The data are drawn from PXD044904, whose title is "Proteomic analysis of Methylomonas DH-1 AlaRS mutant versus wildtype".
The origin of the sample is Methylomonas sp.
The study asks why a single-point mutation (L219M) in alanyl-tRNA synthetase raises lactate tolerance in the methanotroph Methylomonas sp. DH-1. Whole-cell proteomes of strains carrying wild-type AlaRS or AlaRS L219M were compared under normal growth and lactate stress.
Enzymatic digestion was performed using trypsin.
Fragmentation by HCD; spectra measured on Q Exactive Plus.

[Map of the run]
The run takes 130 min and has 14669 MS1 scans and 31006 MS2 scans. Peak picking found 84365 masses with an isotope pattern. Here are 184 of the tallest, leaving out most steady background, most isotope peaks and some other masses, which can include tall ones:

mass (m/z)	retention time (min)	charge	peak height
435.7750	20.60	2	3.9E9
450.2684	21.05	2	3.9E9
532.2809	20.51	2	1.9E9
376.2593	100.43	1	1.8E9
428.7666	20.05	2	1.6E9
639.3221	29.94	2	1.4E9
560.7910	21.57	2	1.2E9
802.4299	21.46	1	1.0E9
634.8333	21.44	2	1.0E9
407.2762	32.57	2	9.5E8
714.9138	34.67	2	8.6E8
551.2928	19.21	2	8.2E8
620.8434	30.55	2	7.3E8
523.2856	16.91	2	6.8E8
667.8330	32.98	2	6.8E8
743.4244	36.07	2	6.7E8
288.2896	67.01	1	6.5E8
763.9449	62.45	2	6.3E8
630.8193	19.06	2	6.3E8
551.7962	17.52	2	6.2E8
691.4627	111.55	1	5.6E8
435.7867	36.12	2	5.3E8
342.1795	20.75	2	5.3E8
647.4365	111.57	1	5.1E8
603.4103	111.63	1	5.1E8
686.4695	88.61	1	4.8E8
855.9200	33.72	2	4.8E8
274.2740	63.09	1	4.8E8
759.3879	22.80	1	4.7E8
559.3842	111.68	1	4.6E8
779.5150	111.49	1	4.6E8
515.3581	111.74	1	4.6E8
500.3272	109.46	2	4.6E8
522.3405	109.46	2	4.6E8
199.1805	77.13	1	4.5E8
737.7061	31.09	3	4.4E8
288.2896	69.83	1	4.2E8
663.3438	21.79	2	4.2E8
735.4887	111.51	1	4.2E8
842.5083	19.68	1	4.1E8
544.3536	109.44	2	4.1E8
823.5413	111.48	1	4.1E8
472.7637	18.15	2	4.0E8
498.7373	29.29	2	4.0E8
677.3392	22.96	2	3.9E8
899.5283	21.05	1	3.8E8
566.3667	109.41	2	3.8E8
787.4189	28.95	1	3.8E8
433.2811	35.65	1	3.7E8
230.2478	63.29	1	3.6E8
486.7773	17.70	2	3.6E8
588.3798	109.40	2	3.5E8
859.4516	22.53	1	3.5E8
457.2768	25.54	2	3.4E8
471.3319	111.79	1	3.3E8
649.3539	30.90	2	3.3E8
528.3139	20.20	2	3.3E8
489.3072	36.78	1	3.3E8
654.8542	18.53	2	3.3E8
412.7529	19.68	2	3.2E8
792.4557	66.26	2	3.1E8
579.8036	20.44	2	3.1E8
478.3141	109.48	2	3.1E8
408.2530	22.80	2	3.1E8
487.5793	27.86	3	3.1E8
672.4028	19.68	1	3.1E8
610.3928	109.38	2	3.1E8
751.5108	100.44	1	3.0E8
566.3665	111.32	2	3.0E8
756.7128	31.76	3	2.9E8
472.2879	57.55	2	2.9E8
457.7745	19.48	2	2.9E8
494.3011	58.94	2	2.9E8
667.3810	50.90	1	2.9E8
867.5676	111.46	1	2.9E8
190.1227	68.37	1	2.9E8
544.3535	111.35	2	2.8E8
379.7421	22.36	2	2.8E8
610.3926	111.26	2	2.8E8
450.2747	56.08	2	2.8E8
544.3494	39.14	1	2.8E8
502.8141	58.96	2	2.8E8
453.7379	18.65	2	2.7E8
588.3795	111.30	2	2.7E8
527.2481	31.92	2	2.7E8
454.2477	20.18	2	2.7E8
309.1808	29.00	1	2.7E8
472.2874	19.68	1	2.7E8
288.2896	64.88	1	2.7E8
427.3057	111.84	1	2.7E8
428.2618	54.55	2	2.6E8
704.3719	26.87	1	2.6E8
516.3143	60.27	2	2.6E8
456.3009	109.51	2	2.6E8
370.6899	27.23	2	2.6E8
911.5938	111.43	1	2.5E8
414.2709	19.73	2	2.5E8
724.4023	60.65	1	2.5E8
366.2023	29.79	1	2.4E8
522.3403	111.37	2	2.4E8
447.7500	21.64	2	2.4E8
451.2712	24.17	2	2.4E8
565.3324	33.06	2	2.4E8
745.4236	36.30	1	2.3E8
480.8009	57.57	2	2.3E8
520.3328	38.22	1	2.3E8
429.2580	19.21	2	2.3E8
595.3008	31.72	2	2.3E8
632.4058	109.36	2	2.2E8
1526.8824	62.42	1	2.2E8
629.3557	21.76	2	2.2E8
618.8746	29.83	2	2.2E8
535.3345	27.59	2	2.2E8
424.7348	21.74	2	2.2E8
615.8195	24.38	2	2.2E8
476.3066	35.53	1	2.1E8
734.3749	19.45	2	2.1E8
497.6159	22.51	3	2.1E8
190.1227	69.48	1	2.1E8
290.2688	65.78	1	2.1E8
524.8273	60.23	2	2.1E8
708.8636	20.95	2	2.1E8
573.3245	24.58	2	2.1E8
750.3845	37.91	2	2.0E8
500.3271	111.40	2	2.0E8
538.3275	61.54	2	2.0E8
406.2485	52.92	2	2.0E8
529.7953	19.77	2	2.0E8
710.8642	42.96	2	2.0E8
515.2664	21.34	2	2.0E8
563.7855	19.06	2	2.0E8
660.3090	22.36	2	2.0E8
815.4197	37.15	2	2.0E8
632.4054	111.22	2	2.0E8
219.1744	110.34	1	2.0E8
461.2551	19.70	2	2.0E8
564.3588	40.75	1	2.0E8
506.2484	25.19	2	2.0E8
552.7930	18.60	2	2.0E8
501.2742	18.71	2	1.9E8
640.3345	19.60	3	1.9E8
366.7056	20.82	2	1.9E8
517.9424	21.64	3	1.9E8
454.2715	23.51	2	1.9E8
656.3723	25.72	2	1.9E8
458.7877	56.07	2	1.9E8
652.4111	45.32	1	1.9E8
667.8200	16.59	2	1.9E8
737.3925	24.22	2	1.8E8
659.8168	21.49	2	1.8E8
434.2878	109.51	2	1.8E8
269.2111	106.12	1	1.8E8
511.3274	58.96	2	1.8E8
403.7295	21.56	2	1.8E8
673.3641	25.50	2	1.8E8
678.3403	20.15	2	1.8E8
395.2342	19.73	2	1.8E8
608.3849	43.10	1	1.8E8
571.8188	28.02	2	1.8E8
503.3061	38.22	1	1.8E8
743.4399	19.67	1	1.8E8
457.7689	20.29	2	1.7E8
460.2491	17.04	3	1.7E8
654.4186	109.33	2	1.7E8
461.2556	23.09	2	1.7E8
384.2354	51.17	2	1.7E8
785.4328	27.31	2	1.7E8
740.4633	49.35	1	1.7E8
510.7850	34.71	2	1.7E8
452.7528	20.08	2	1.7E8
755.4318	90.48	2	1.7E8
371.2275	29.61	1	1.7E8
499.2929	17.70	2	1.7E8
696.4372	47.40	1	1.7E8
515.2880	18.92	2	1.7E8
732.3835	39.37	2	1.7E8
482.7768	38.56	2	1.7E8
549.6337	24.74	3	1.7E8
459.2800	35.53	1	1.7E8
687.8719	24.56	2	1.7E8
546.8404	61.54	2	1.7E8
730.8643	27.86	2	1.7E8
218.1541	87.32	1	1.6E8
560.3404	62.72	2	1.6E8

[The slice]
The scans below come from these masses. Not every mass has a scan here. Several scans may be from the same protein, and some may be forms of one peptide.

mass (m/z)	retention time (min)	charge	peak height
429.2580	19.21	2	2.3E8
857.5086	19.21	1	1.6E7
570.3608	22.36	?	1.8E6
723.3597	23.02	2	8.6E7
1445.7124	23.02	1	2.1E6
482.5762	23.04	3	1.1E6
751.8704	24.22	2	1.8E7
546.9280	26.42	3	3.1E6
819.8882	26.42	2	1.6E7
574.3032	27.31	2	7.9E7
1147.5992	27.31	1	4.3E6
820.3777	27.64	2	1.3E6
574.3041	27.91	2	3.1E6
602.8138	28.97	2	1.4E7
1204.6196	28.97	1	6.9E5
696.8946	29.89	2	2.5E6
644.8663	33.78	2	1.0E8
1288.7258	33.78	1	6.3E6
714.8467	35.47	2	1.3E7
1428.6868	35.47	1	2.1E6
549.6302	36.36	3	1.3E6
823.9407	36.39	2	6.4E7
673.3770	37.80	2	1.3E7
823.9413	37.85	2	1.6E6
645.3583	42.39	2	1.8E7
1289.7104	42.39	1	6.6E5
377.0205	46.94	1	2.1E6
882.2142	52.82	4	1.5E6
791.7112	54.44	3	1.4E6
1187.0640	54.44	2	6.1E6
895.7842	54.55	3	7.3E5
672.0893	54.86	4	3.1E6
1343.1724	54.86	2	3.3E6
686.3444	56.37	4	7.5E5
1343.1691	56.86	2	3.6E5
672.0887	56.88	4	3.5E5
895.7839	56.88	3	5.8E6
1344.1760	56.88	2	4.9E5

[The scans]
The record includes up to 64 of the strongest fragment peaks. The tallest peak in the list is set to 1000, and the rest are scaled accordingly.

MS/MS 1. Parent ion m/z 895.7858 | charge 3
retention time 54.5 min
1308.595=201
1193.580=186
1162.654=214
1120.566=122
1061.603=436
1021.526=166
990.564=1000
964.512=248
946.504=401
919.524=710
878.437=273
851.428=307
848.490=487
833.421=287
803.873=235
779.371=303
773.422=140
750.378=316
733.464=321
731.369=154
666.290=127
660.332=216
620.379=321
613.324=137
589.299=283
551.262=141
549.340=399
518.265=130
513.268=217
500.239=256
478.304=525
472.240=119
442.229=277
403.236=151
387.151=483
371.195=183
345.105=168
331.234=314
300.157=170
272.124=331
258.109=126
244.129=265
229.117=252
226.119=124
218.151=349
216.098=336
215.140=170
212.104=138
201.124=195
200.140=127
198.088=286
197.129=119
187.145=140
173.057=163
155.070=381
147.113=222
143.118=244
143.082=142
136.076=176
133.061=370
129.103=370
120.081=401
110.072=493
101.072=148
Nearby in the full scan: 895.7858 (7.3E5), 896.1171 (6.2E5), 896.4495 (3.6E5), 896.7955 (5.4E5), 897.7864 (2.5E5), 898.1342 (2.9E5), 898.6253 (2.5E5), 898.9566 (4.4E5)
Likeliest peptide: DGVDILHTIGGDDTNTAAADLAAFLAK (prob. 99%)
Interpreted peaks: immonium H (110.07) | immonium F (120.08) | y1-H2O (129.10) | internal-AA (143.08) | y1 (147.11) | b2 (173.06) | internal-TI-CO (187.15) | internal-TI-H2O (197.13) | internal-TN-H2O (198.09) | y2-H2O (200.14) | y2-NH3 (201.12) | internal-TI (215.14) | internal-TN (216.10) | y2 (218.15) | internal-DI (229.12) | a3 (244.13) | internal-AAD (258.11) | b3 (272.12) | internal-ADL (300.16) | y3 (331.23) | internal-GGDD (345.11) | internal-AADL (371.20) | b4 (387.15) | internal-LAAF (403.24) | a5 (472.24) | y4 (478.30) | b5 (500.24) | y5 (549.34) | b6 (613.32) | y6 (620.38) | y7 (733.46) | b7 (750.38) | b16-H2O++ (803.87) | b8-H2O (833.42) | y8 (848.49) | b8 (851.43) | y9 (919.52) | b9-H2O (946.50) | b9 (964.51) | y10 (990.56) | b10 (1021.53) | y11 (1061.60) | y12 (1162.65) | b12 (1193.58) | b13 (1308.60)

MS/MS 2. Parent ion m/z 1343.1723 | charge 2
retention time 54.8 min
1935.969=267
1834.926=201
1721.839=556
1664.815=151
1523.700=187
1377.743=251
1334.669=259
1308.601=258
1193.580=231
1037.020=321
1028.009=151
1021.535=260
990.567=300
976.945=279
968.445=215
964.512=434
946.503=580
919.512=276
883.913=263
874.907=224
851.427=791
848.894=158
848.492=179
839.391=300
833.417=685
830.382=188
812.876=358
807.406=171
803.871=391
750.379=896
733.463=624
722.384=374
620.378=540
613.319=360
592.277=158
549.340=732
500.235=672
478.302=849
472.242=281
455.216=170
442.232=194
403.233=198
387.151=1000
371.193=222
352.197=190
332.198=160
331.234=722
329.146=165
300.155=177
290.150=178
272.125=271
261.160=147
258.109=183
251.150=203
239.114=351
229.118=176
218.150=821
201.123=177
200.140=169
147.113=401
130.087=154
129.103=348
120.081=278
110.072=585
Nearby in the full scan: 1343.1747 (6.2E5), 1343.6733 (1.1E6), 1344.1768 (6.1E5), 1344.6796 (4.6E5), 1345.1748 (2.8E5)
The same neutral mass as scan 1, at another charge and at about the same time. Recurring here: scan 1's y2, y3, y4, y5, y6, y7, y8 and y10.
Likeliest peptide: DGVDILHTIGGDDTNTAAADLAAFLAK (prob. 99%)
Interpreted peaks: immonium H (110.07) | immonium F (120.08) | y1-H2O (129.10) | y1-NH3 (130.09) | y1 (147.11) | y2-H2O (200.14) | y2-NH3 (201.12) | y2 (218.15) | internal-DI (229.12) | internal-HT (239.11) | internal-LH (251.15) | internal-AAD (258.11) | internal-FL (261.16) | b3 (272.13) | internal-AAF (290.15) | internal-ADL (300.16) | internal-AAAD (329.15) | y3 (331.23) | internal-AFL (332.20) | internal-LHT (352.20) | internal-AADL (371.19) | b4 (387.15) | internal-LAAF (403.23) | a5 (472.24) | y4 (478.30) | b5 (500.24) | y5 (549.34) | b6 (613.32) | y6 (620.38) | a7 (722.38) | y7 (733.46) | b7 (750.38) | b16-H2O++ (803.87) | b16++ (812.88) | b8-H2O (833.42) | b17-H2O++ (839.39) | y8 (848.49) | b8 (851.43) | b18-H2O++ (874.91) | b18++ (883.91) | b9-H2O (946.50) | b9 (964.51) | b20++ (976.95) | y10 (990.57) | b10 (1021.54) | y21-H2O++ (1028.01) | y21++ (1037.02) | b12 (1193.58) | b13 (1308.60) | p-NH3++ (1334.67) | y14 (1377.74) | b15 (1523.70) | y17 (1664.82) | y18 (1721.84) | y19 (1834.93) | y20 (1935.97)

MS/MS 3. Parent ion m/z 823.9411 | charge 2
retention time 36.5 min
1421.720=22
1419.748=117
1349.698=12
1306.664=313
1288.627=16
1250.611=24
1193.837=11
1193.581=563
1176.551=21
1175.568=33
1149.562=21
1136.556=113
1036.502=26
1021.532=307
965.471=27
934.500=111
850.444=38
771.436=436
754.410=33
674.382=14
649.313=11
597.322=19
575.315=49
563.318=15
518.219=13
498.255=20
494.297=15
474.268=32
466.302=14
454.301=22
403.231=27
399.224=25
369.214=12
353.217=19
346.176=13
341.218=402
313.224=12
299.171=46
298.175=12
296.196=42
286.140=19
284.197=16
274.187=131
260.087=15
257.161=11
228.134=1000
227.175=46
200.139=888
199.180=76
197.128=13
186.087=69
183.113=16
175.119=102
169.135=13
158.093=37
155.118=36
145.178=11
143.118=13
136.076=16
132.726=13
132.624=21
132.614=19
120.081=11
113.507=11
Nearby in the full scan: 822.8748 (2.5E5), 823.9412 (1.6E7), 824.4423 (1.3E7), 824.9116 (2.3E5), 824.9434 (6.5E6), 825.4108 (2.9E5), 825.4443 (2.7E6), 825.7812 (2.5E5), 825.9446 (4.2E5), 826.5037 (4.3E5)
Likeliest peptide: [+57.0215]-GLLLGDSYPVTAEVR (prob. 70%) or something unlisted (prob. 30%)
Interpreted peaks: immonium Y (136.08) | y1-NH3 (158.09) | internal-PV-CO (169.14) | y1 (175.12) | internal-PV (197.13) | internal-LL-CO (199.18) | a2 (200.14) | internal-LL (227.18) | b2 (228.13) | y2-NH3 (257.16) | internal-GDS (260.09) | y2 (274.19) | internal-LLG (284.20) | internal-LGD (286.14) | internal-PVT (298.18) | a3 (313.22) | b3 (341.22) | internal-PVTA (369.21) | internal-LLGD (399.22) | y3 (403.23) | b4 (454.30) | y4 (474.27) | internal-PVTAE (498.26) | y5 (575.32) | internal-PVTAEV (597.32) | y6 (674.38) | y7-NH3 (754.41) | y7 (771.44) | y8 (934.50) | y9 (1021.53) | y10 (1136.56) | y11-H2O (1175.57) | y11-NH3 (1176.55) | y11 (1193.58) | y12 (1306.66) | y13 (1419.75)

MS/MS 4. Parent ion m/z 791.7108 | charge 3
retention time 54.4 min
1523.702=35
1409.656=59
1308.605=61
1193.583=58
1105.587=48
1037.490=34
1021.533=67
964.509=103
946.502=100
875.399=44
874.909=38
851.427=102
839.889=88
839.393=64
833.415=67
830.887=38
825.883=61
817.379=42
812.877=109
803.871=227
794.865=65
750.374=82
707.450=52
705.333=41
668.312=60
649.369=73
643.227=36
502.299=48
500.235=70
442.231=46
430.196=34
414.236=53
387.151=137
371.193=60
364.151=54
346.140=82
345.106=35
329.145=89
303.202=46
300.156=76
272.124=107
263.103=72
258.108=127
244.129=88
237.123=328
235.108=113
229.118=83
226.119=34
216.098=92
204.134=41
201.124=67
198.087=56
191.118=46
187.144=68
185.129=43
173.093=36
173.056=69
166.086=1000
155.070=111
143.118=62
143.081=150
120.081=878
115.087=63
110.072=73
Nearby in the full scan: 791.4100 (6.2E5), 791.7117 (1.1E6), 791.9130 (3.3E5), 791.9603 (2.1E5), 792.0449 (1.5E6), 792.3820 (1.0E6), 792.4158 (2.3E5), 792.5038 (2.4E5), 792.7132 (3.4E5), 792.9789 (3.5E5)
Against scan 2, this peptide measures about 312.22 Da lighter. Recurring here: scan 2's b7, b8, b9, b10, b12, b13, b15 and b16++. Shifted by that mass: that scan's y4 to 166.09 (y1 here), y5 to 237.12 (y2 here).
Likeliest peptide: DGVDILHTIGGDDTNTAAADLAAF (prob. 99%)
Interpreted peaks: immonium H (110.07) | internal-AA-CO (115.09) | immonium F (120.08) | internal-AA (143.08) | y1 (166.09) | b2 (173.06) | internal-TA (173.09) | internal-LA (185.13) | internal-TN-H2O (198.09) | internal-DI-CO (201.12) | internal-TN (216.10) | internal-DI (229.12) | y2 (237.12) | a3 (244.13) | internal-AAD (258.11) | b3 (272.12) | internal-ADL (300.16) | internal-AAAD (329.15) | internal-GGDD (345.11) | internal-AADL (371.19) | b4 (387.15) | b5 (500.24) | b14++ (705.33) | b7 (750.37) | b16-H2O++ (803.87) | b16++ (812.88) | b8-H2O (833.42) | b17-H2O++ (839.39) | b17-NH3++ (839.89) | b8 (851.43) | b18-H2O++ (874.91) | b18-NH3++ (875.40) | b9-H2O (946.50) | b9 (964.51) | b10 (1021.53) | b12 (1193.58) | b13 (1308.61) | b14 (1409.66) | b15 (1523.70)

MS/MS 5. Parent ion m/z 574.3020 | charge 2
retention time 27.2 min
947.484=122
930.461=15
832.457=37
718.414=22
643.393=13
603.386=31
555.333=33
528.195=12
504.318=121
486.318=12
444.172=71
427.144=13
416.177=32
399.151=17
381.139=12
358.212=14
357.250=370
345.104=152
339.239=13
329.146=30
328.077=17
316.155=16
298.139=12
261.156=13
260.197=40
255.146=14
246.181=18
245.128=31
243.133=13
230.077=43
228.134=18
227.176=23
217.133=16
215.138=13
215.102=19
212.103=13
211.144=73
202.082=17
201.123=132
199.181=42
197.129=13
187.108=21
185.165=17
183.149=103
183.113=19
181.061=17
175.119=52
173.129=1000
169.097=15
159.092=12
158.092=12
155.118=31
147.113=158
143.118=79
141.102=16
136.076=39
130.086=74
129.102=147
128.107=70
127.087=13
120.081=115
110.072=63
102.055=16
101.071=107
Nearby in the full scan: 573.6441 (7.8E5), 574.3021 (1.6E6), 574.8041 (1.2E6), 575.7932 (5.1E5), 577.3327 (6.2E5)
Likeliest peptide: TVDNDVFPIK (prob. 99%)
Interpreted peaks: immonium F (120.08) | y1-H2O (129.10) | y1-NH3 (130.09) | y1 (147.11) | a2 (173.13) | b2-H2O (183.11) | internal-PI-CO (183.15) | internal-VD-CO (187.11) | b2 (201.12) | internal-DN-CO (202.08) | internal-PI (211.14) | internal-VD (215.10) | internal-FP-CO (217.13) | internal-DN (230.08) | internal-FP (245.13) | y2 (260.20) | b3-H2O (298.14) | internal-VDN (329.15) | y3-H2O (339.24) | internal-DND (345.10) | y3 (357.25) | internal-FPI (358.21) | internal-VDND (444.17) | y4 (504.32) | b5-NH3 (528.20) | y5 (603.39) | y6 (718.41) | y7 (832.46) | y8-NH3 (930.46) | y8 (947.48)

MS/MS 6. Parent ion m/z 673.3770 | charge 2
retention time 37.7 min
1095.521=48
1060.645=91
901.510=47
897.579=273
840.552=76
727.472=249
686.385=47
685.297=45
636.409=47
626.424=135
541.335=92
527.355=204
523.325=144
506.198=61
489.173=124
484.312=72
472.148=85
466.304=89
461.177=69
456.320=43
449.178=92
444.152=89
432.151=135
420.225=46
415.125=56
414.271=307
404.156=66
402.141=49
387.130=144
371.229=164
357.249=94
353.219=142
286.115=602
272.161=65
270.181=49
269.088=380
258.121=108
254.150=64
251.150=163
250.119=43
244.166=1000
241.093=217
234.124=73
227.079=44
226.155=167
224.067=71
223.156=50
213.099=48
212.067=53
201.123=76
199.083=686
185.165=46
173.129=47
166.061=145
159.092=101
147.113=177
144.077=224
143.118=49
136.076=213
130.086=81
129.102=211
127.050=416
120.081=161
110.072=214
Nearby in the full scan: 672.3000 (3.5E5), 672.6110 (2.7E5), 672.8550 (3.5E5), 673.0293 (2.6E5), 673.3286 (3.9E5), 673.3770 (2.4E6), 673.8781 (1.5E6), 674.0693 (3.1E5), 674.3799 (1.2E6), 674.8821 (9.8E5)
Likeliest peptide: [+57.0215]-NNYGLTVIGLPK (prob. 50%) or something unlisted (prob. 50%)
Interpreted peaks: y1-H2O (129.10) | y1-NH3 (130.09) | immonium Y (136.08) | a1 (144.08) | y1 (147.11) | internal-TV-CO (173.13) | internal-TV (201.12) | y2-H2O (226.16) | y2 (244.17) | internal-GLT-H2O (254.15) | a2 (258.12) | b2-NH3 (269.09) | internal-VIG (270.18) | internal-GLT (272.16) | b2 (286.12) | y3 (357.25) | internal-GLTV (371.23) | y4 (414.27) | b3-NH3 (432.15) | b3 (449.18) | b4-NH3 (489.17) | b4 (506.20) | y5 (527.36) | y6 (626.42) | y7 (727.47) | y8 (840.55) | y9 (897.58) | y10 (1060.65)

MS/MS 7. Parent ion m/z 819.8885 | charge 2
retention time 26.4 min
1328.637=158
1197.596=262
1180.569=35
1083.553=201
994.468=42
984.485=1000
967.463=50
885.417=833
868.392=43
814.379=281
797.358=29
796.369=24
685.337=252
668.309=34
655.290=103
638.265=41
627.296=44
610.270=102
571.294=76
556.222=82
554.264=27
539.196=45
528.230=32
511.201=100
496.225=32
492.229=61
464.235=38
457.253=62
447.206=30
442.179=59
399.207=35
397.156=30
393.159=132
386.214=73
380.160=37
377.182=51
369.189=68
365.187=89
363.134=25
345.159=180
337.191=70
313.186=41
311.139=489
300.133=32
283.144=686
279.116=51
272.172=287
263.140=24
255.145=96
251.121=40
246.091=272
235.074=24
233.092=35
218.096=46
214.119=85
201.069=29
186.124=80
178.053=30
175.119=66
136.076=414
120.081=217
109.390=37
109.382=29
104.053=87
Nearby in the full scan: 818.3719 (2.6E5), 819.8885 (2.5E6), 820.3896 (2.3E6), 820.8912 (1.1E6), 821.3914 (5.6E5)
Likeliest peptide: YFMNVVAENNANPR (prob. 99%)
Interpreted peaks: immonium M (104.05) | immonium F (120.08) | immonium Y (136.08) | y1 (175.12) | internal-NV-CO (186.12) | internal-NV (214.12) | internal-MN-CO (218.10) | internal-MN (246.09) | internal-FM-CO (251.12) | y2-NH3 (255.15) | y2 (272.17) | internal-FM (279.12) | a2 (283.14) | b2 (311.14) | internal-NVV (313.19) | internal-MNV (345.16) | y3-NH3 (369.19) | y3 (386.21) | internal-FMN (393.16) | b3 (442.18) | y4 (457.25) | internal-FMNV (492.23) | a4 (528.23) | b4-NH3 (539.20) | y5-NH3 (554.26) | b4 (556.22) | y5 (571.29) | a5 (627.30) | b5-NH3 (638.27) | b5 (655.29) | y6-NH3 (668.31) | y6 (685.34) | y7-H2O (796.37) | y7-NH3 (797.36) | y7 (814.38) | y8-NH3 (868.39) | y8 (885.42) | y9-NH3 (967.46) | y9 (984.49) | y10 (1083.55) | y11-NH3 (1180.57) | y11 (1197.60) | y12 (1328.64)

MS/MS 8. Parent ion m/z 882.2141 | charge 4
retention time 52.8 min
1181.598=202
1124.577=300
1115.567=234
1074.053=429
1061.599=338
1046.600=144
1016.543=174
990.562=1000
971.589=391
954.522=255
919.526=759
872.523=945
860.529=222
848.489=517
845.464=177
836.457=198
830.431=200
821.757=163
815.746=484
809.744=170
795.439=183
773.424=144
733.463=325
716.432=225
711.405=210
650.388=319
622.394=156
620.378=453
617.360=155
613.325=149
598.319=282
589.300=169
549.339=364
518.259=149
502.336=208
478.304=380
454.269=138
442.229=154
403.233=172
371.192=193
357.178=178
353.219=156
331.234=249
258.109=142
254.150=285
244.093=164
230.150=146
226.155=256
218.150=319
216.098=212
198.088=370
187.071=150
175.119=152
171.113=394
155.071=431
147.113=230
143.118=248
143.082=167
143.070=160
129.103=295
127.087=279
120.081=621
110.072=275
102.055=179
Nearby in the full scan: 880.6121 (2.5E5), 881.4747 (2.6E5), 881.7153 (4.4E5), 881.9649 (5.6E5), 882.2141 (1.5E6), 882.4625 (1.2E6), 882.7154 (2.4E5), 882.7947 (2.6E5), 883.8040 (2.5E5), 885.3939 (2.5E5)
Likeliest peptide: VAADQLIKDGVDILHTIGGDDTNTAAADLAAFLAK as its M+2 isotope (prob. 99%)
Interpreted peaks: immonium H (110.07) | immonium F (120.08) | y1-H2O (129.10) | internal-AA (143.08) | a2 (143.12) | y1 (147.11) | b2 (171.11) | internal-AD (187.07) | internal-TN-H2O (198.09) | internal-TN (216.10) | y2 (218.15) | internal-DQ (244.09) | internal-AAD (258.11) | y3 (331.23) | b4 (357.18) | internal-AADL (371.19) | internal-LAAF (403.23) | y4 (478.30) | y5 (549.34) | b6 (598.32) | b12++ (613.33) | y6 (620.38) | b7 (711.41) | y7-NH3 (716.43) | y7 (733.46) | b24+++ (821.76) | b16-H2O++ (836.46) | b16++ (845.46) | y8 (848.49) | y9 (919.53) | b9 (954.52) | y10 (990.56) | b20++ (1016.54) | y11 (1061.60) | b21++ (1074.05) | b22-H2O++ (1115.57) | b22++ (1124.58) | b23++ (1181.60)

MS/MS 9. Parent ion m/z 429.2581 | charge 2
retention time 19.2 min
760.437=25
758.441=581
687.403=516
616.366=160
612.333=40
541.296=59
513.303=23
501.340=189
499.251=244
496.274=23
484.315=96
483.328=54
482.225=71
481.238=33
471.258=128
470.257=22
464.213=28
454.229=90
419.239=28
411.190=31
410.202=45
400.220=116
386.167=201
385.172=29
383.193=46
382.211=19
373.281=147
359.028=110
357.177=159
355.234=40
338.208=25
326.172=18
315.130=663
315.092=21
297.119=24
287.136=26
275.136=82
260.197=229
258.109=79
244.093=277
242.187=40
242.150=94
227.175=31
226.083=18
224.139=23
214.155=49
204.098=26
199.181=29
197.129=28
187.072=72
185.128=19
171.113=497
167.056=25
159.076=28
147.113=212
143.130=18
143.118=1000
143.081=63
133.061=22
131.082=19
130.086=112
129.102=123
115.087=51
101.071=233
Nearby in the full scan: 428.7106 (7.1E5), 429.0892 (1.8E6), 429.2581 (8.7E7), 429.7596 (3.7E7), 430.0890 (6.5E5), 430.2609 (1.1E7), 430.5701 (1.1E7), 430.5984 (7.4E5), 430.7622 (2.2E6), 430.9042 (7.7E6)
Likeliest peptide: VAADQLIK (prob. 99%)
Interpreted peaks: immonium Q (101.07) | internal-AA-CO (115.09) | y1-H2O (129.10) | y1-NH3 (130.09) | internal-AA (143.08) | a2 (143.12) | y1 (147.11) | internal-AD-CO (159.08) | b2 (171.11) | internal-AD (187.07) | internal-LI-CO (199.18) | a3 (214.16) | b3-H2O (224.14) | internal-LI (227.18) | b3 (242.15) | y2-H2O (242.19) | internal-DQ (244.09) | internal-AAD (258.11) | y2 (260.20) | internal-ADQ (315.13) | internal-QLI (355.23) | b4 (357.18) | y3 (373.28) | internal-AADQ (386.17) | internal-DQLI (470.26) | y4-H2O (483.33) | y4-NH3 (484.32) | y4 (501.34) | y5 (616.37) | y6 (687.40) | y7 (758.44)

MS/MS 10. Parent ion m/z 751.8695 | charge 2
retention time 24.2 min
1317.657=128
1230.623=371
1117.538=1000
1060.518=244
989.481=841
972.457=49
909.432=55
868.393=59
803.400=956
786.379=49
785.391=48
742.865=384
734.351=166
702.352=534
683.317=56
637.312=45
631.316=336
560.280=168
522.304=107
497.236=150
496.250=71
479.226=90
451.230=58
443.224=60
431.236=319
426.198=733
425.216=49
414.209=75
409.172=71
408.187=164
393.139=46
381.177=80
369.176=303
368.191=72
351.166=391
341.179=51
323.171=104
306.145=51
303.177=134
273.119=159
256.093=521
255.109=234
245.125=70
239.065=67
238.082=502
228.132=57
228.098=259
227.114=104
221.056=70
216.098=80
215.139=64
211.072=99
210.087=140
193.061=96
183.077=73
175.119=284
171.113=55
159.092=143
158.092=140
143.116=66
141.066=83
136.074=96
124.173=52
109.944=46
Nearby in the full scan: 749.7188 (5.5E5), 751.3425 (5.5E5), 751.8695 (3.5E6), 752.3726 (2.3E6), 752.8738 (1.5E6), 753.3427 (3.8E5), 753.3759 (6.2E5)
Likeliest peptide: no confident match

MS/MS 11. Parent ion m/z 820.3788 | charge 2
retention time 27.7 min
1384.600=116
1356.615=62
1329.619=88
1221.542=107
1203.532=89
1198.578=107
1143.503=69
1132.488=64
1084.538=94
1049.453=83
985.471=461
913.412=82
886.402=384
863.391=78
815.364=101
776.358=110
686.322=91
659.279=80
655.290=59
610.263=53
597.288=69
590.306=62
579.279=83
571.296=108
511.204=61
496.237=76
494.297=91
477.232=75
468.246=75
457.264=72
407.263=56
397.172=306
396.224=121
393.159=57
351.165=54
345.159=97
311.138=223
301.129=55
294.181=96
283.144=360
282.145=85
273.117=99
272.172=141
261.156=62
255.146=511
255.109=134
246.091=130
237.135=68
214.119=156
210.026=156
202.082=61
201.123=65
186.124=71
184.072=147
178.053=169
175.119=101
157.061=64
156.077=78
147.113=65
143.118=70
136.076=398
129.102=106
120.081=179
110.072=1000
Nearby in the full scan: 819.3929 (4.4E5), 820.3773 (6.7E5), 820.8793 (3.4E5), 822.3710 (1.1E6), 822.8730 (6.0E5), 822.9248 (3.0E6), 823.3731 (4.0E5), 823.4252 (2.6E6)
Compared with scan 7, this peptide measures about 0.98 Da heavier. Shared peaks include scan 7's b2, b5, y1, y2 and y5. Moved by the same mass: scan 7's y6 to 686.32, y7 to 815.36, y8 to 886.40, y9 to 985.47, y10 to 1084.54.
Likeliest peptide: YFMNVVAEN[+0.9840]NANPR (prob. 90%) or YFMNVVAENNAN[+0.9840]PR (prob. 5%)
The peaks do not settle the modification site.
Interpreted peaks, taking the likeliest candidate: immonium F (120.08) | immonium Y (136.08) | y1 (175.12) | y2-NH3 (255.15) | y2 (272.17) | a2 (283.14) | b2 (311.14) | internal-MNV (345.16) | internal-FMN (393.16) | y5 (571.30) | b5 (655.29) | y6 (686.32) | y7 (815.36) | y8 (886.40) | y9 (985.47) | y10 (1084.54) | y11 (1198.58) | y12 (1329.62)

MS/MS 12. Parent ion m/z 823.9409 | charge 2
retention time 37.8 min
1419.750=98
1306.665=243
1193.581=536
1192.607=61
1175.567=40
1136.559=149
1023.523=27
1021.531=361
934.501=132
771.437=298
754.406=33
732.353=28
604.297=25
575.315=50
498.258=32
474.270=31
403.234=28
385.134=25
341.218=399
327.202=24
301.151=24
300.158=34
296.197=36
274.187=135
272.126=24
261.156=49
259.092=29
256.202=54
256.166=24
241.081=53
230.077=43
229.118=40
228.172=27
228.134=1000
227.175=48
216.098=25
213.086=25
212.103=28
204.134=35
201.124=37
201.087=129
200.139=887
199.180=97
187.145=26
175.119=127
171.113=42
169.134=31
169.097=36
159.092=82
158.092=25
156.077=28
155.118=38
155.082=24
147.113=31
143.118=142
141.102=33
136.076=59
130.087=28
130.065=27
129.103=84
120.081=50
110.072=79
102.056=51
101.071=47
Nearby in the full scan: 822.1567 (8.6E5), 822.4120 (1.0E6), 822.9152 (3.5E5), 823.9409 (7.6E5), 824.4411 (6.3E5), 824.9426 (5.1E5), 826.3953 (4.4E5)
Likeliest peptide: [+57.0215]-GLLLGDSYPVTAEVR (prob. 70%) or something unlisted (prob. 30%)
Interpreted peaks: immonium E (102.06) | immonium Y (136.08) | internal-LG-CO (143.12) | y1-NH3 (158.09) | internal-LG (171.11) | y1 (175.12) | internal-LL-CO (199.18) | a2 (200.14) | internal-AE (201.09) | internal-VT (201.12) | internal-LL (227.18) | b2 (228.13) | internal-EV (229.12) | y2 (274.19) | internal-AEV (300.16) | b3 (341.22) | y3 (403.23) | y4 (474.27) | internal-PVTAE (498.26) | y5 (575.32) | y7-NH3 (754.41) | y7 (771.44) | y8 (934.50) | y9 (1021.53) | y10 (1136.56) | y11-H2O (1175.57) | y11 (1193.58) | y12 (1306.67) | y13 (1419.75)

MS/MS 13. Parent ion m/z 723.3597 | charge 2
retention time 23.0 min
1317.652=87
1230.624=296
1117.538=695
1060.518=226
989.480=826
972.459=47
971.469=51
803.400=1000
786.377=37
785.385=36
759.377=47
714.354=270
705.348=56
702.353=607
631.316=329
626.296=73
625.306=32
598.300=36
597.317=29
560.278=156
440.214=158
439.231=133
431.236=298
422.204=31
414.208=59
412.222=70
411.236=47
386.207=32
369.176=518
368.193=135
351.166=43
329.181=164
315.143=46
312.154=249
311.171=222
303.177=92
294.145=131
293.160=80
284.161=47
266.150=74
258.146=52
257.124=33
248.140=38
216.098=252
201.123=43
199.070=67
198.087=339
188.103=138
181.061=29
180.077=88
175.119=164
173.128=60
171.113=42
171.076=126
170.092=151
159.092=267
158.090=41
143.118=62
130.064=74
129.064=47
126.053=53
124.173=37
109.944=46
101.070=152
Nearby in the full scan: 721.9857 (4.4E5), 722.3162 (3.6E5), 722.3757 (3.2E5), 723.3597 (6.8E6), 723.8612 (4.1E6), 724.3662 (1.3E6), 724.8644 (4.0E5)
Likeliest peptide: QSLGAWTAAEQGAR (prob. 99%)
Interpreted peaks: a1 (101.07) | internal-GA (129.06) | internal-LG-CO (143.12) | y1-NH3 (158.09) | immonium W (159.09) | internal-LG (171.11) | internal-SL-CO (173.13) | y1 (175.12) | a2 (188.10) | b2-H2O (198.09) | b2-NH3 (199.07) | internal-SL (201.12) | b2 (216.10) | internal-QGA (257.12) | internal-SLG (258.15) | y3 (303.18) | b3-H2O (311.17) | b3-NH3 (312.15) | internal-GAW (315.14) | b3 (329.18) | b4-H2O (368.19) | b4-NH3 (369.18) | b4 (386.21) | y4-NH3 (414.21) | y4 (431.24) | b5-H2O (439.23) | b5-NH3 (440.21) | y5 (560.28) | b6-H2O (625.31) | b6-NH3 (626.30) | y6 (631.32) | y7 (702.35) | p-H2O++ (714.35) | y8-H2O (785.39) | y8-NH3 (786.38) | y8 (803.40) | y9-H2O (971.47) | y9-NH3 (972.46) | y9 (989.48) | y10 (1060.52) | y11 (1117.54) | y12 (1230.62) | y13 (1317.65)

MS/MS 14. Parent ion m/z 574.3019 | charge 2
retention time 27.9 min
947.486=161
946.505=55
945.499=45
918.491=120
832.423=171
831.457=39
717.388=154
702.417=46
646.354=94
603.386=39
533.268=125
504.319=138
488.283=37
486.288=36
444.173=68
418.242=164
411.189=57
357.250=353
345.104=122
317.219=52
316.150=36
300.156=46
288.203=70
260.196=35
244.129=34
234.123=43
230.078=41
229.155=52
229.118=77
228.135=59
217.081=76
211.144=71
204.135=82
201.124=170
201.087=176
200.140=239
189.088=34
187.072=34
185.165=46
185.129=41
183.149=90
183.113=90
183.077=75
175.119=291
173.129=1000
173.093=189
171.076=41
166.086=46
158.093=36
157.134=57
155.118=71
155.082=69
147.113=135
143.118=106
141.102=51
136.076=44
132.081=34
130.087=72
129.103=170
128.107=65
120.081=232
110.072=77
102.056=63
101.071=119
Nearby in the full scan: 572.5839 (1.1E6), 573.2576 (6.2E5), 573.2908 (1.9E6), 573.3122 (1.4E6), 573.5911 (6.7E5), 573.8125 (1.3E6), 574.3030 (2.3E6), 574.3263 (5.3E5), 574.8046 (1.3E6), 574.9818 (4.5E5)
Same precursor as scan 5. Shared peaks include scan 5's b2, y1, y2, y3, y4, y5 and y8.
Likeliest peptide: TVDNDVFPIK (prob. 99%)
Interpreted peaks: immonium F (120.08) | y1-H2O (129.10) | y1-NH3 (130.09) | y1 (147.11) | a2 (173.13) | b2-H2O (183.11) | b2 (201.12) | y2 (260.20) | b3 (316.15) | internal-DND (345.10) | y3 (357.25) | internal-VDND (444.17) | y4 (504.32) | y5 (603.39) | y8 (947.49)

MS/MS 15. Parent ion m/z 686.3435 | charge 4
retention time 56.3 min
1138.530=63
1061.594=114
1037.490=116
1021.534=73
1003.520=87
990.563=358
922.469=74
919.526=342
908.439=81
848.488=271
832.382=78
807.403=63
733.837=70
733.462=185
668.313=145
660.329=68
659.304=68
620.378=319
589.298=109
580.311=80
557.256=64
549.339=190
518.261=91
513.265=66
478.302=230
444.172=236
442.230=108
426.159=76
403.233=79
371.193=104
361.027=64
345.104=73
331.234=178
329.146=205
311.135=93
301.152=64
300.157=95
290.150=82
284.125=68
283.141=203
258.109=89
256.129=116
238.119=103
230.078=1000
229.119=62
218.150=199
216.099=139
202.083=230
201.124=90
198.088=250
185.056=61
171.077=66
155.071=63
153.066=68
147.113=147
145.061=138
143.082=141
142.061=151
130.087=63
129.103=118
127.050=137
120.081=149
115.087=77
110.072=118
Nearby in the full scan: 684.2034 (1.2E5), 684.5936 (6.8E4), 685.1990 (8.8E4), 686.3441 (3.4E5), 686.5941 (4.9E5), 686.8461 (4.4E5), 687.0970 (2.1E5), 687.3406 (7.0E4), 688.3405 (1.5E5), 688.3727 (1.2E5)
Relative to scan 1, the neutral mass is about 57.01 Da heavier. Shared peaks include scan 1's y4, y5, y6, y7, y8, y9, y10 and y11. Shifted by that mass: scan 1's b4 to 444.17, b5 to 557.26, b7 to 807.40, b8 to 908.44, b9 to 1021.53.
Likeliest peptide: [+57.0215]-DGVDILHTIGGDDTNTAAADLAAFLAK (prob. 70%) or something unlisted (prob. 30%)
Interpreted peaks: immonium H (110.07) | internal-AA-CO (115.09) | immonium F (120.08) | y1-H2O (129.10) | y1-NH3 (130.09) | internal-AA (143.08) | a1 (145.06) | y1 (147.11) | internal-TN-H2O (198.09) | y2-NH3 (201.12) | a2 (202.08) | internal-TN (216.10) | y2 (218.15) | internal-DI (229.12) | b2 (230.08) | internal-AAD (258.11) | internal-AAF (290.15) | internal-ADL (300.16) | a3 (301.15) | b3-H2O (311.14) | b3 (329.15) | y3 (331.23) | internal-GGDD (345.10) | internal-AADL (371.19) | internal-LAAF (403.23) | b4-H2O (426.16) | b4 (444.17) | y4 (478.30) | y5 (549.34) | b5 (557.26) | y6 (620.38) | y7 (733.46) | b14++ (733.84) | b7 (807.40) | b16-H2O++ (832.38) | y8 (848.49) | b8 (908.44) | y9 (919.53) | y10 (990.56) | b9-H2O (1003.52) | b9 (1021.53) | y11 (1061.59)

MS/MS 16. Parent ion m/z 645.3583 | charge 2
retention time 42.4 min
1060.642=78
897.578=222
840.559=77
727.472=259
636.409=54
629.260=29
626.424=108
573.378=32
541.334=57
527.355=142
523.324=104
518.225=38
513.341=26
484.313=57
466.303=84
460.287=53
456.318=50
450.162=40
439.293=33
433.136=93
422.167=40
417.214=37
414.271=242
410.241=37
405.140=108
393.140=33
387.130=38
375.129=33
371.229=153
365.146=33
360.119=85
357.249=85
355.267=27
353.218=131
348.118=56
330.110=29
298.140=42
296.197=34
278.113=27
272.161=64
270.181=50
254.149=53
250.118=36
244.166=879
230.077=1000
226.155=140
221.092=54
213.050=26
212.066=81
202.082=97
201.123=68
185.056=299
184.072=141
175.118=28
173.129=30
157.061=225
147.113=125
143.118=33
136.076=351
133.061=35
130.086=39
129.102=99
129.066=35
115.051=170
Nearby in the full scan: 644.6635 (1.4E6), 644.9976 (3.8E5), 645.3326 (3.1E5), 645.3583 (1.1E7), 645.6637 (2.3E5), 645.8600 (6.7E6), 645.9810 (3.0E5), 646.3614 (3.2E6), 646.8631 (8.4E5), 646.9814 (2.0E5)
Likeliest peptide: NN[+0.9840]YGLTVIGLPK (prob. 85%) or N[+0.9840]NYGLTVIGLPK (prob. 15%)
The peaks do not settle the modification site.
Interpreted peaks, taking the likeliest candidate: y1-H2O (129.10) | y1-NH3 (130.09) | immonium Y (136.08) | y1 (147.11) | internal-TV-CO (173.13) | internal-TV (201.12) | a2 (202.08) | b2-H2O (212.07) | b2-NH3 (213.05) | internal-YG (221.09) | y2-H2O (226.16) | b2 (230.08) | y2 (244.17) | internal-GLT-H2O (254.15) | internal-VIG (270.18) | internal-GLT (272.16) | y3 (357.25) | a3 (365.15) | internal-GLTV (371.23) | b3-H2O (375.13) | b3 (393.14) | y4 (414.27) | a4 (422.17) | b4-NH3 (433.14) | b4 (450.16) | y5 (527.36) | y6 (626.42) | y7 (727.47) | y8 (840.56) | y9 (897.58) | y10 (1060.64)

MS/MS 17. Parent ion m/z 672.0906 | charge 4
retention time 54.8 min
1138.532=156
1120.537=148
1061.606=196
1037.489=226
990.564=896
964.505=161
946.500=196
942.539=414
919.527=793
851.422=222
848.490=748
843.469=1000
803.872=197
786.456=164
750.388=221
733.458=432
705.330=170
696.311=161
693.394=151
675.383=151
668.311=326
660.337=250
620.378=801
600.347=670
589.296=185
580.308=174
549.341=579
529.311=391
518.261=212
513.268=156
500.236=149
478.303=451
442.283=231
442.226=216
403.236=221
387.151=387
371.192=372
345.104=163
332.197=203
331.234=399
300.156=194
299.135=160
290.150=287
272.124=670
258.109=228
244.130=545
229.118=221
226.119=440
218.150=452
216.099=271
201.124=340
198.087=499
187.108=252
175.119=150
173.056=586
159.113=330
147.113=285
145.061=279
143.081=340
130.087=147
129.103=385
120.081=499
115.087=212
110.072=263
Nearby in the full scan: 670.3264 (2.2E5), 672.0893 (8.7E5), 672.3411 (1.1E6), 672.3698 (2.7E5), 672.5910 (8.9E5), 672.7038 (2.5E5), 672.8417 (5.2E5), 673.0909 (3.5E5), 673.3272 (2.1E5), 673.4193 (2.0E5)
Same neutral mass as scan 1, in a different charge state and at about the same time. Shared peaks include scan 1's y4, y5, y6, y7, y8, y9, y10 and y11.
Likeliest peptide: DGVDILHTIGGDDTNTAAADLAAFLAK (prob. 99%)
Interpreted peaks: immonium H (110.07) | internal-AA-CO (115.09) | immonium F (120.08) | y1-H2O (129.10) | y1-NH3 (130.09) | internal-AA (143.08) | a2 (145.06) | y1 (147.11) | b2 (173.06) | internal-TN-H2O (198.09) | y2-NH3 (201.12) | internal-TN (216.10) | y2 (218.15) | internal-DI (229.12) | a3 (244.13) | internal-AAD (258.11) | b3 (272.12) | internal-AAF (290.15) | internal-ADL (300.16) | y3 (331.23) | internal-AFL (332.20) | internal-GGDD (345.10) | internal-AADL (371.19) | b4 (387.15) | internal-LAAF (403.24) | y4 (478.30) | b5 (500.24) | y5 (549.34) | y6 (620.38) | b14++ (705.33) | y7 (733.46) | b16-H2O++ (803.87) | y8 (848.49) | b8 (851.42) | y9 (919.53) | b9-H2O (946.50) | b9 (964.51) | y10 (990.56) | y11 (1061.61)

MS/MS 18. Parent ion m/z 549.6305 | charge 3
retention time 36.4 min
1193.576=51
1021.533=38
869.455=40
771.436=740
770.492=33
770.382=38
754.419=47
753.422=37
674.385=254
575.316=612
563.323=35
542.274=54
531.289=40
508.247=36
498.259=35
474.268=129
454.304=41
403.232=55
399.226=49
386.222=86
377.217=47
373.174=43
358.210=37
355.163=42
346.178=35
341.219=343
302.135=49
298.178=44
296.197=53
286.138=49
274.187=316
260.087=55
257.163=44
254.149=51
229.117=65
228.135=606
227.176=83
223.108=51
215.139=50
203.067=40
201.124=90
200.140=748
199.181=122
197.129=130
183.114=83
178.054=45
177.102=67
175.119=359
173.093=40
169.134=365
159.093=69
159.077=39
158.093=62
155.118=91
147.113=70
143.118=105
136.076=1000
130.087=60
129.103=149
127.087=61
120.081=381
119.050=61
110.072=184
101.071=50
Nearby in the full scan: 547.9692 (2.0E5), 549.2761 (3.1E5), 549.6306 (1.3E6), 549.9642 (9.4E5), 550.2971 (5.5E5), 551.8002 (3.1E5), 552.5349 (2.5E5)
Likeliest peptide: [+57.0215]-GLLLGDSYPVTAEVR (prob. 70%) or something unlisted (prob. 30%)
Interpreted peaks: immonium Y (136.08) | y1-NH3 (158.09) | internal-PV-CO (169.13) | internal-TA (173.09) | y1 (175.12) | internal-VT-H2O (183.11) | internal-PV (197.13) | internal-LL-CO (199.18) | a2 (200.14) | internal-VT (201.12) | internal-DS (203.07) | internal-LL (227.18) | b2 (228.14) | internal-EV (229.12) | y2-NH3 (257.16) | internal-GDS (260.09) | y2 (274.19) | internal-LGD (286.14) | internal-PVT (298.18) | internal-TAE (302.14) | b3 (341.22) | internal-LGDS (373.17) | y7-H2O++ (377.22) | y7++ (386.22) | internal-LLGD (399.23) | y3 (403.23) | b4 (454.30) | y4 (474.27) | internal-PVTAE (498.26) | y5 (575.32) | y6 (674.39) | y7-H2O (753.42) | y7 (771.44) | y9 (1021.53) | y11 (1193.58)

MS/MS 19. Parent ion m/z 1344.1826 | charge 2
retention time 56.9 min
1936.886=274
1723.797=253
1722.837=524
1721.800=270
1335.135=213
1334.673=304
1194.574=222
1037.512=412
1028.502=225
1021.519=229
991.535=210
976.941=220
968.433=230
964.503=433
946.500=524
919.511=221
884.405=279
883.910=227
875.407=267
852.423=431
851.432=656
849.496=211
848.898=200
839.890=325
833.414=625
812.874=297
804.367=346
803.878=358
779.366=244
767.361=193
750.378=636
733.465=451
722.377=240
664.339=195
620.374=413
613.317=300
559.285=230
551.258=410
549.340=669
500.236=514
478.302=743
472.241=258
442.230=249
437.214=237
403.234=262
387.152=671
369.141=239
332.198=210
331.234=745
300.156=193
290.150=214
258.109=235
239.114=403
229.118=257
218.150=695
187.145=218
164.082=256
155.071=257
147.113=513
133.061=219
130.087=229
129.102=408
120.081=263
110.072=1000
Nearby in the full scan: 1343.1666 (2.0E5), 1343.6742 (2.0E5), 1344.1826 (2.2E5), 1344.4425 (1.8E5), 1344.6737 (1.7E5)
Likeliest peptide: DGVDILHTIGGDDTNTAAADLAAFLAK as its M+2 isotope (prob. 90%)
Interpreted peaks: immonium H (110.07) | immonium F (120.08) | y1-H2O (129.10) | y1-NH3 (130.09) | y1 (147.11) | y2 (218.15) | internal-DI (229.12) | internal-HT (239.11) | internal-AAD (258.11) | internal-AAF (290.15) | internal-ADL (300.16) | y3 (331.23) | internal-AFL (332.20) | b4-H2O (369.14) | b4 (387.15) | internal-LAAF (403.23) | a5 (472.24) | y4 (478.30) | b5 (500.24) | y5 (549.34) | b6 (613.32) | y6 (620.37) | y7 (733.47) | b7 (750.38) | b16-H2O++ (803.88) | b16-NH3++ (804.37) | b16++ (812.87) | b8-H2O (833.41) | b17-NH3++ (839.89) | b8 (851.43) | y18-H2O++ (852.42) | b18-NH3++ (875.41) | b18++ (883.91) | b18++ M+1 (884.41) | y9 (919.51) | b9-H2O (946.50) | b9 (964.50) | b20-NH3++ (968.43) | b20++ (976.94) | b10 (1021.52) | y21-NH3++ (1028.50) | p-NH3++ (1334.67)

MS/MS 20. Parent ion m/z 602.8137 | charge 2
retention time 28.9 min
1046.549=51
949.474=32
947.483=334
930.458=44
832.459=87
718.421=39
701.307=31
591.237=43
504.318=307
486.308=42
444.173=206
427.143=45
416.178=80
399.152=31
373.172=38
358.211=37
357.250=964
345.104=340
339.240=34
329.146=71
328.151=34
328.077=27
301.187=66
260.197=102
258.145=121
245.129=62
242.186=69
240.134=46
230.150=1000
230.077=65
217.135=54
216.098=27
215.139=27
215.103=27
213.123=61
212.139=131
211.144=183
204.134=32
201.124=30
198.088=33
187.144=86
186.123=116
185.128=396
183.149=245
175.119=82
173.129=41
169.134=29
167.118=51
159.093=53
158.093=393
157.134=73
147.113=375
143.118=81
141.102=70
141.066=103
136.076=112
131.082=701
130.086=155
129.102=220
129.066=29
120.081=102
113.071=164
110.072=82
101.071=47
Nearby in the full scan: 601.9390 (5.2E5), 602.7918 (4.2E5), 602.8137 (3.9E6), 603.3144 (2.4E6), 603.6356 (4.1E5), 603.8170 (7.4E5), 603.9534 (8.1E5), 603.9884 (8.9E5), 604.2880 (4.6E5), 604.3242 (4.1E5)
Compared with scan 5, this peptide measures about 57.02 Da heavier. Recurring here: scan 5's y1, y2, y3, y4, y7 and y8. Moved by the same mass: scan 5's b2 to 258.15.
Likeliest peptide: [+57.0215]-TVDNDVFPIK (prob. 85%) or something unlisted (prob. 15%)
Interpreted peaks: immonium F (120.08) | y1-H2O (129.10) | y1-NH3 (130.09) | a1 (131.08) | y1 (147.11) | internal-PI-CO (183.15) | internal-PI (211.14) | internal-VD (215.10) | internal-FP-CO (217.14) | internal-DN (230.08) | a2 (230.15) | b2-H2O (240.13) | y2-H2O (242.19) | internal-FP (245.13) | b2 (258.15) | y2 (260.20) | internal-VDN (329.15) | y3-H2O (339.24) | internal-DND (345.10) | y3 (357.25) | internal-FPI (358.21) | b3 (373.17) | internal-VDND (444.17) | y4-H2O (486.31) | y4 (504.32) | b6 (701.31) | y7 (832.46) | y8-NH3 (930.46) | y8 (947.48) | y9 (1046.55)

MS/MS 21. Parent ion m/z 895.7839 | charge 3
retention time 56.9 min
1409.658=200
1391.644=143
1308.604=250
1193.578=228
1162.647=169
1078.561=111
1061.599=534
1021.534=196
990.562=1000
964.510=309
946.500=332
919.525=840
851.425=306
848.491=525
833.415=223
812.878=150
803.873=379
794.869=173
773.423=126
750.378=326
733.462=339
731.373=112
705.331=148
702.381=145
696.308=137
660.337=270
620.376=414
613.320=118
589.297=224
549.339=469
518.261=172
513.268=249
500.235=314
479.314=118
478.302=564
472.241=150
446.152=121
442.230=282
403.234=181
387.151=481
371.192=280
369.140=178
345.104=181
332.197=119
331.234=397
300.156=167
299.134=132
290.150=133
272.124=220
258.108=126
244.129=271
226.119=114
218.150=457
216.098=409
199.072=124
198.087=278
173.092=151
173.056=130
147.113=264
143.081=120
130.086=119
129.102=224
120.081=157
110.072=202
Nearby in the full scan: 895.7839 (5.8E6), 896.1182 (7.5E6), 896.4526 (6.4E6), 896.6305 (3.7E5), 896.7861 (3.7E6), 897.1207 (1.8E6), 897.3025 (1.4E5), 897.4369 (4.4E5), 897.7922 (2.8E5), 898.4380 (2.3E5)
The same neutral mass as scan 2, in a different charge state, but 2 min later. The peaks in common include scan 2's y2, y3, y4, y5, y6, y7, y8 and y10.
Likeliest peptide: DGVDILHTIGGDDTNTAAADLAAFLAK (prob. 99%)
Interpreted peaks: immonium H (110.07) | immonium F (120.08) | y1-H2O (129.10) | y1-NH3 (130.09) | internal-AA (143.08) | y1 (147.11) | b2 (173.06) | internal-TA (173.09) | internal-TN-H2O (198.09) | internal-TN (216.10) | y2 (218.15) | a3 (244.13) | internal-AAD (258.11) | b3 (272.12) | internal-AAF (290.15) | internal-ADL (300.16) | y3 (331.23) | internal-AFL (332.20) | internal-GGDD (345.10) | b4-H2O (369.14) | internal-AADL (371.19) | b4 (387.15) | internal-LAAF (403.23) | internal-DDTN (446.15) | a5 (472.24) | y4 (478.30) | b5 (500.24) | y5 (549.34) | b6 (613.32) | y6 (620.38) | b14++ (705.33) | y7 (733.46) | b7 (750.38) | b16-H2O++ (803.87) | b16++ (812.88) | b8-H2O (833.42) | y8 (848.49) | b8 (851.43) | y9 (919.53) | b9-H2O (946.50) | b9 (964.51) | y10 (990.56) | b10 (1021.53) | y11 (1061.60) | b11 (1078.56) | y12 (1162.65) | b12 (1193.58) | b13 (1308.60) | b14-H2O (1391.64) | b14 (1409.66)

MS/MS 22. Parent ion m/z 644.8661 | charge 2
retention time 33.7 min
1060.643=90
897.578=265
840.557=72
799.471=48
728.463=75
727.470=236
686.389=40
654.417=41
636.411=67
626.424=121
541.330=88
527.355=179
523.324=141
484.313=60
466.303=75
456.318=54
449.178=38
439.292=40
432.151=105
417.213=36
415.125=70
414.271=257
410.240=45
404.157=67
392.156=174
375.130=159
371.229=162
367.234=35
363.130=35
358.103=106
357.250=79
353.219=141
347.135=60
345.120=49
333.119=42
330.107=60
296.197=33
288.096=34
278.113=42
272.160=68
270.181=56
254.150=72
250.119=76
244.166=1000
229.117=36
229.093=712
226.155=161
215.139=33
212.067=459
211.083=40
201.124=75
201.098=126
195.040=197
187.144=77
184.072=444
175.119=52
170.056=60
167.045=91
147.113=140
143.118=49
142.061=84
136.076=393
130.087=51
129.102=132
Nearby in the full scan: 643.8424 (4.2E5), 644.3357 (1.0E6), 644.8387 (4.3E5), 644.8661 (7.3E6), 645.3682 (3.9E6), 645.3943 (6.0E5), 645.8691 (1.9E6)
Against scan 16, this peptide measures about 0.98 Da lighter. Recurring here: scan 16's y3, y4, y5, y6, y7, y8, y9 and y10. Shifted by that mass: that scan's b2 to 229.09, b3 to 392.16, b4 to 449.18.
Likeliest peptide: NNYGLTVIGLPK (prob. 99%)
Interpreted peaks: y1-H2O (129.10) | y1-NH3 (130.09) | immonium Y (136.08) | y1 (147.11) | internal-LT-CO (187.14) | a2 (201.10) | internal-TV (201.12) | b2-H2O (211.08) | b2-NH3 (212.07) | internal-LT (215.14) | y2-H2O (226.16) | b2 (229.09) | y2 (244.17) | internal-NY-CO (250.12) | internal-GLT-H2O (254.15) | internal-VIG (270.18) | internal-GLT (272.16) | internal-NY (278.11) | y3 (357.25) | internal-GLTV (371.23) | b3-NH3 (375.13) | b3 (392.16) | y4 (414.27) | b4-NH3 (432.15) | b4 (449.18) | y5 (527.36) | y6 (626.42) | y7 (727.47) | y8 (840.56) | y9 (897.58) | y10 (1060.64)

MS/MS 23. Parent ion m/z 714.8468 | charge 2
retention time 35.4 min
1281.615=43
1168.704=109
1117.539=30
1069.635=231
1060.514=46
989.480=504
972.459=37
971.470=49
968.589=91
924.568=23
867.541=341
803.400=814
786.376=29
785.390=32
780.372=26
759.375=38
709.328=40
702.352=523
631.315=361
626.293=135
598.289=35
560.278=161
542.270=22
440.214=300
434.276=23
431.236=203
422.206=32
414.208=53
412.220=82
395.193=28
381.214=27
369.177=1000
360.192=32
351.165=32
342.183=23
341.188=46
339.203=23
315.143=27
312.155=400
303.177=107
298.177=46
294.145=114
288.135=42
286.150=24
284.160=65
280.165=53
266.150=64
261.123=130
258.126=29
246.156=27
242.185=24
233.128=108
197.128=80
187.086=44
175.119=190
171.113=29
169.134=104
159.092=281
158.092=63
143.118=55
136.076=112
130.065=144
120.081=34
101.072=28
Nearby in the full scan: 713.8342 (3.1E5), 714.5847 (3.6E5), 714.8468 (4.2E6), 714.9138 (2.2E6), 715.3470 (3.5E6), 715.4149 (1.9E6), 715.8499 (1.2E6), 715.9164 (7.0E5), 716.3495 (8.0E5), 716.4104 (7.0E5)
Compared with scan 13, this peptide measures about 17.03 Da lighter. Recurring here: that scan's y4, y5, y6, y7, y8, y9, y10 and y11. Shifted by that mass: scan 13's b3 to 312.16, b4 to 369.18.
Likeliest peptide: [-17.0265]-QSLGAWTAAEQGAR (prob. 99%)
Interpreted peaks: immonium Q (101.07) | internal-LG-CO (143.12) | y1-NH3 (158.09) | immonium W (159.09) | internal-LG (171.11) | y1 (175.12) | y2 (246.16) | a3 (284.16) | y3-NH3 (286.15) | internal-WT (288.14) | b3-H2O (294.15) | y3 (303.18) | b3 (312.16) | internal-GAW (315.14) | b4-H2O (351.17) | b4 (369.18) | a5 (412.22) | y4-NH3 (414.21) | b5-H2O (422.21) | y4 (431.24) | b5 (440.21) | y5-H2O (542.27) | y5 (560.28) | b6 (626.29) | y6 (631.32) | y7 (702.35) | b7-H2O (709.33) | b8-H2O (780.37) | y8-H2O (785.39) | y8-NH3 (786.38) | y8 (803.40) | y9-H2O (971.47) | y9-NH3 (972.46) | y9 (989.48) | y10 (1060.51) | y11 (1117.54)
Probable second peptide in the scan: YPVTTPLQAGLLR/2 at m/z 714.91, with b2 (261.12) | b3 (360.19) | y8 (867.54) | y9 (968.59) | y10 (1069.64) | y11 (1168.70)

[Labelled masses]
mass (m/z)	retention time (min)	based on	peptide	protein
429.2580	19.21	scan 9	VAADQLIK	pfp
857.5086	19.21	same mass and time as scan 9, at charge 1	VAADQLIK	pfp
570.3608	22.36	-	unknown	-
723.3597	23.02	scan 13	QSLGAWTAAEQGAR	pfp
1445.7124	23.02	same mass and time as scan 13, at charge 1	QSLGAWTAAEQGAR	pfp
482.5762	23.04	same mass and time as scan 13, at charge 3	QSLGAWTAAEQGAR	pfp
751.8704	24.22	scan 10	unknown	-
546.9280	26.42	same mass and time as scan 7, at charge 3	YFMNVVAENNANPR	pfp
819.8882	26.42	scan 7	YFMNVVAENNANPR	pfp
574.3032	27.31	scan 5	TVDNDVFPIK	pfp
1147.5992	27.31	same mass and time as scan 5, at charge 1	TVDNDVFPIK	pfp
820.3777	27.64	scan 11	YFMNVVAEN[+0.9840]NANPR (site uncertain)	pfp
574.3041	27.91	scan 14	TVDNDVFPIK	pfp
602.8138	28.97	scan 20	[+57.0215]-TVDNDVFPIK	pfp
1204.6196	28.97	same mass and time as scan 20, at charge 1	[+57.0215]-TVDNDVFPIK	pfp
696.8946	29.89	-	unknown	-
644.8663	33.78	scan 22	NNYGLTVIGLPK	pfp
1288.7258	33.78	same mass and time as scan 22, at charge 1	NNYGLTVIGLPK	pfp
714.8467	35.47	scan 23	[-17.0265]-QSLGAWTAAEQGAR	pfp
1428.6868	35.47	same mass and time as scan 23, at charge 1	[-17.0265]-QSLGAWTAAEQGAR	pfp
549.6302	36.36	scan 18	[+57.0215]-GLLLGDSYPVTAEVR (uncertain)	pfp, if the peptide is right
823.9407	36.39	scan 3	[+57.0215]-GLLLGDSYPVTAEVR (uncertain)	pfp, if the peptide is right
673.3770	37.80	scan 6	[+57.0215]-NNYGLTVIGLPK (uncertain)	pfp, if the peptide is right
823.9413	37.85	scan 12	[+57.0215]-GLLLGDSYPVTAEVR (uncertain)	pfp, if the peptide is right
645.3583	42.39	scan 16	NN[+0.9840]YGLTVIGLPK (site uncertain)	pfp
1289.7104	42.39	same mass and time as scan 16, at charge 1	NN[+0.9840]YGLTVIGLPK (site uncertain)	pfp
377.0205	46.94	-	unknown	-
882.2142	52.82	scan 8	VAADQLIKDGVDILHTIGGDDTNTAAADLAAFLAK as its M+2 isotope	pfp
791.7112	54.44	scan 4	DGVDILHTIGGDDTNTAAADLAAF	pfp
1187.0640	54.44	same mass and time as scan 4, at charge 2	DGVDILHTIGGDDTNTAAADLAAF	pfp
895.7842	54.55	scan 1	DGVDILHTIGGDDTNTAAADLAAFLAK	pfp
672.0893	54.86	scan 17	DGVDILHTIGGDDTNTAAADLAAFLAK	pfp
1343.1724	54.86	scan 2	DGVDILHTIGGDDTNTAAADLAAFLAK	pfp
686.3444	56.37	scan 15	[+57.0215]-DGVDILHTIGGDDTNTAAADLAAFLAK (uncertain)	pfp, if the peptide is right
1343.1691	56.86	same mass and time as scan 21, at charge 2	DGVDILHTIGGDDTNTAAADLAAFLAK	pfp
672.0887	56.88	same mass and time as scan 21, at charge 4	DGVDILHTIGGDDTNTAAADLAAFLAK	pfp
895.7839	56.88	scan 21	DGVDILHTIGGDDTNTAAADLAAFLAK	pfp
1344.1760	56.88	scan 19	DGVDILHTIGGDDTNTAAADLAAFLAK as its M+2 isotope	pfp

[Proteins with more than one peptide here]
- Scans 1, 2, 4, 5, 7, 8, 9, 11, 13, 14, 16, 17, 19, 20, 21, 22 and 23: 8 peptides of Pyrophosphate--fructose 6-phosphate 1-phosphotransferase (pfp, A0A177MYZ0, Methylomonas koyamae). These scans cover residues 104-188 of its 409 residues. Scans 3, 6, 12, 15 and 18 may belong here too.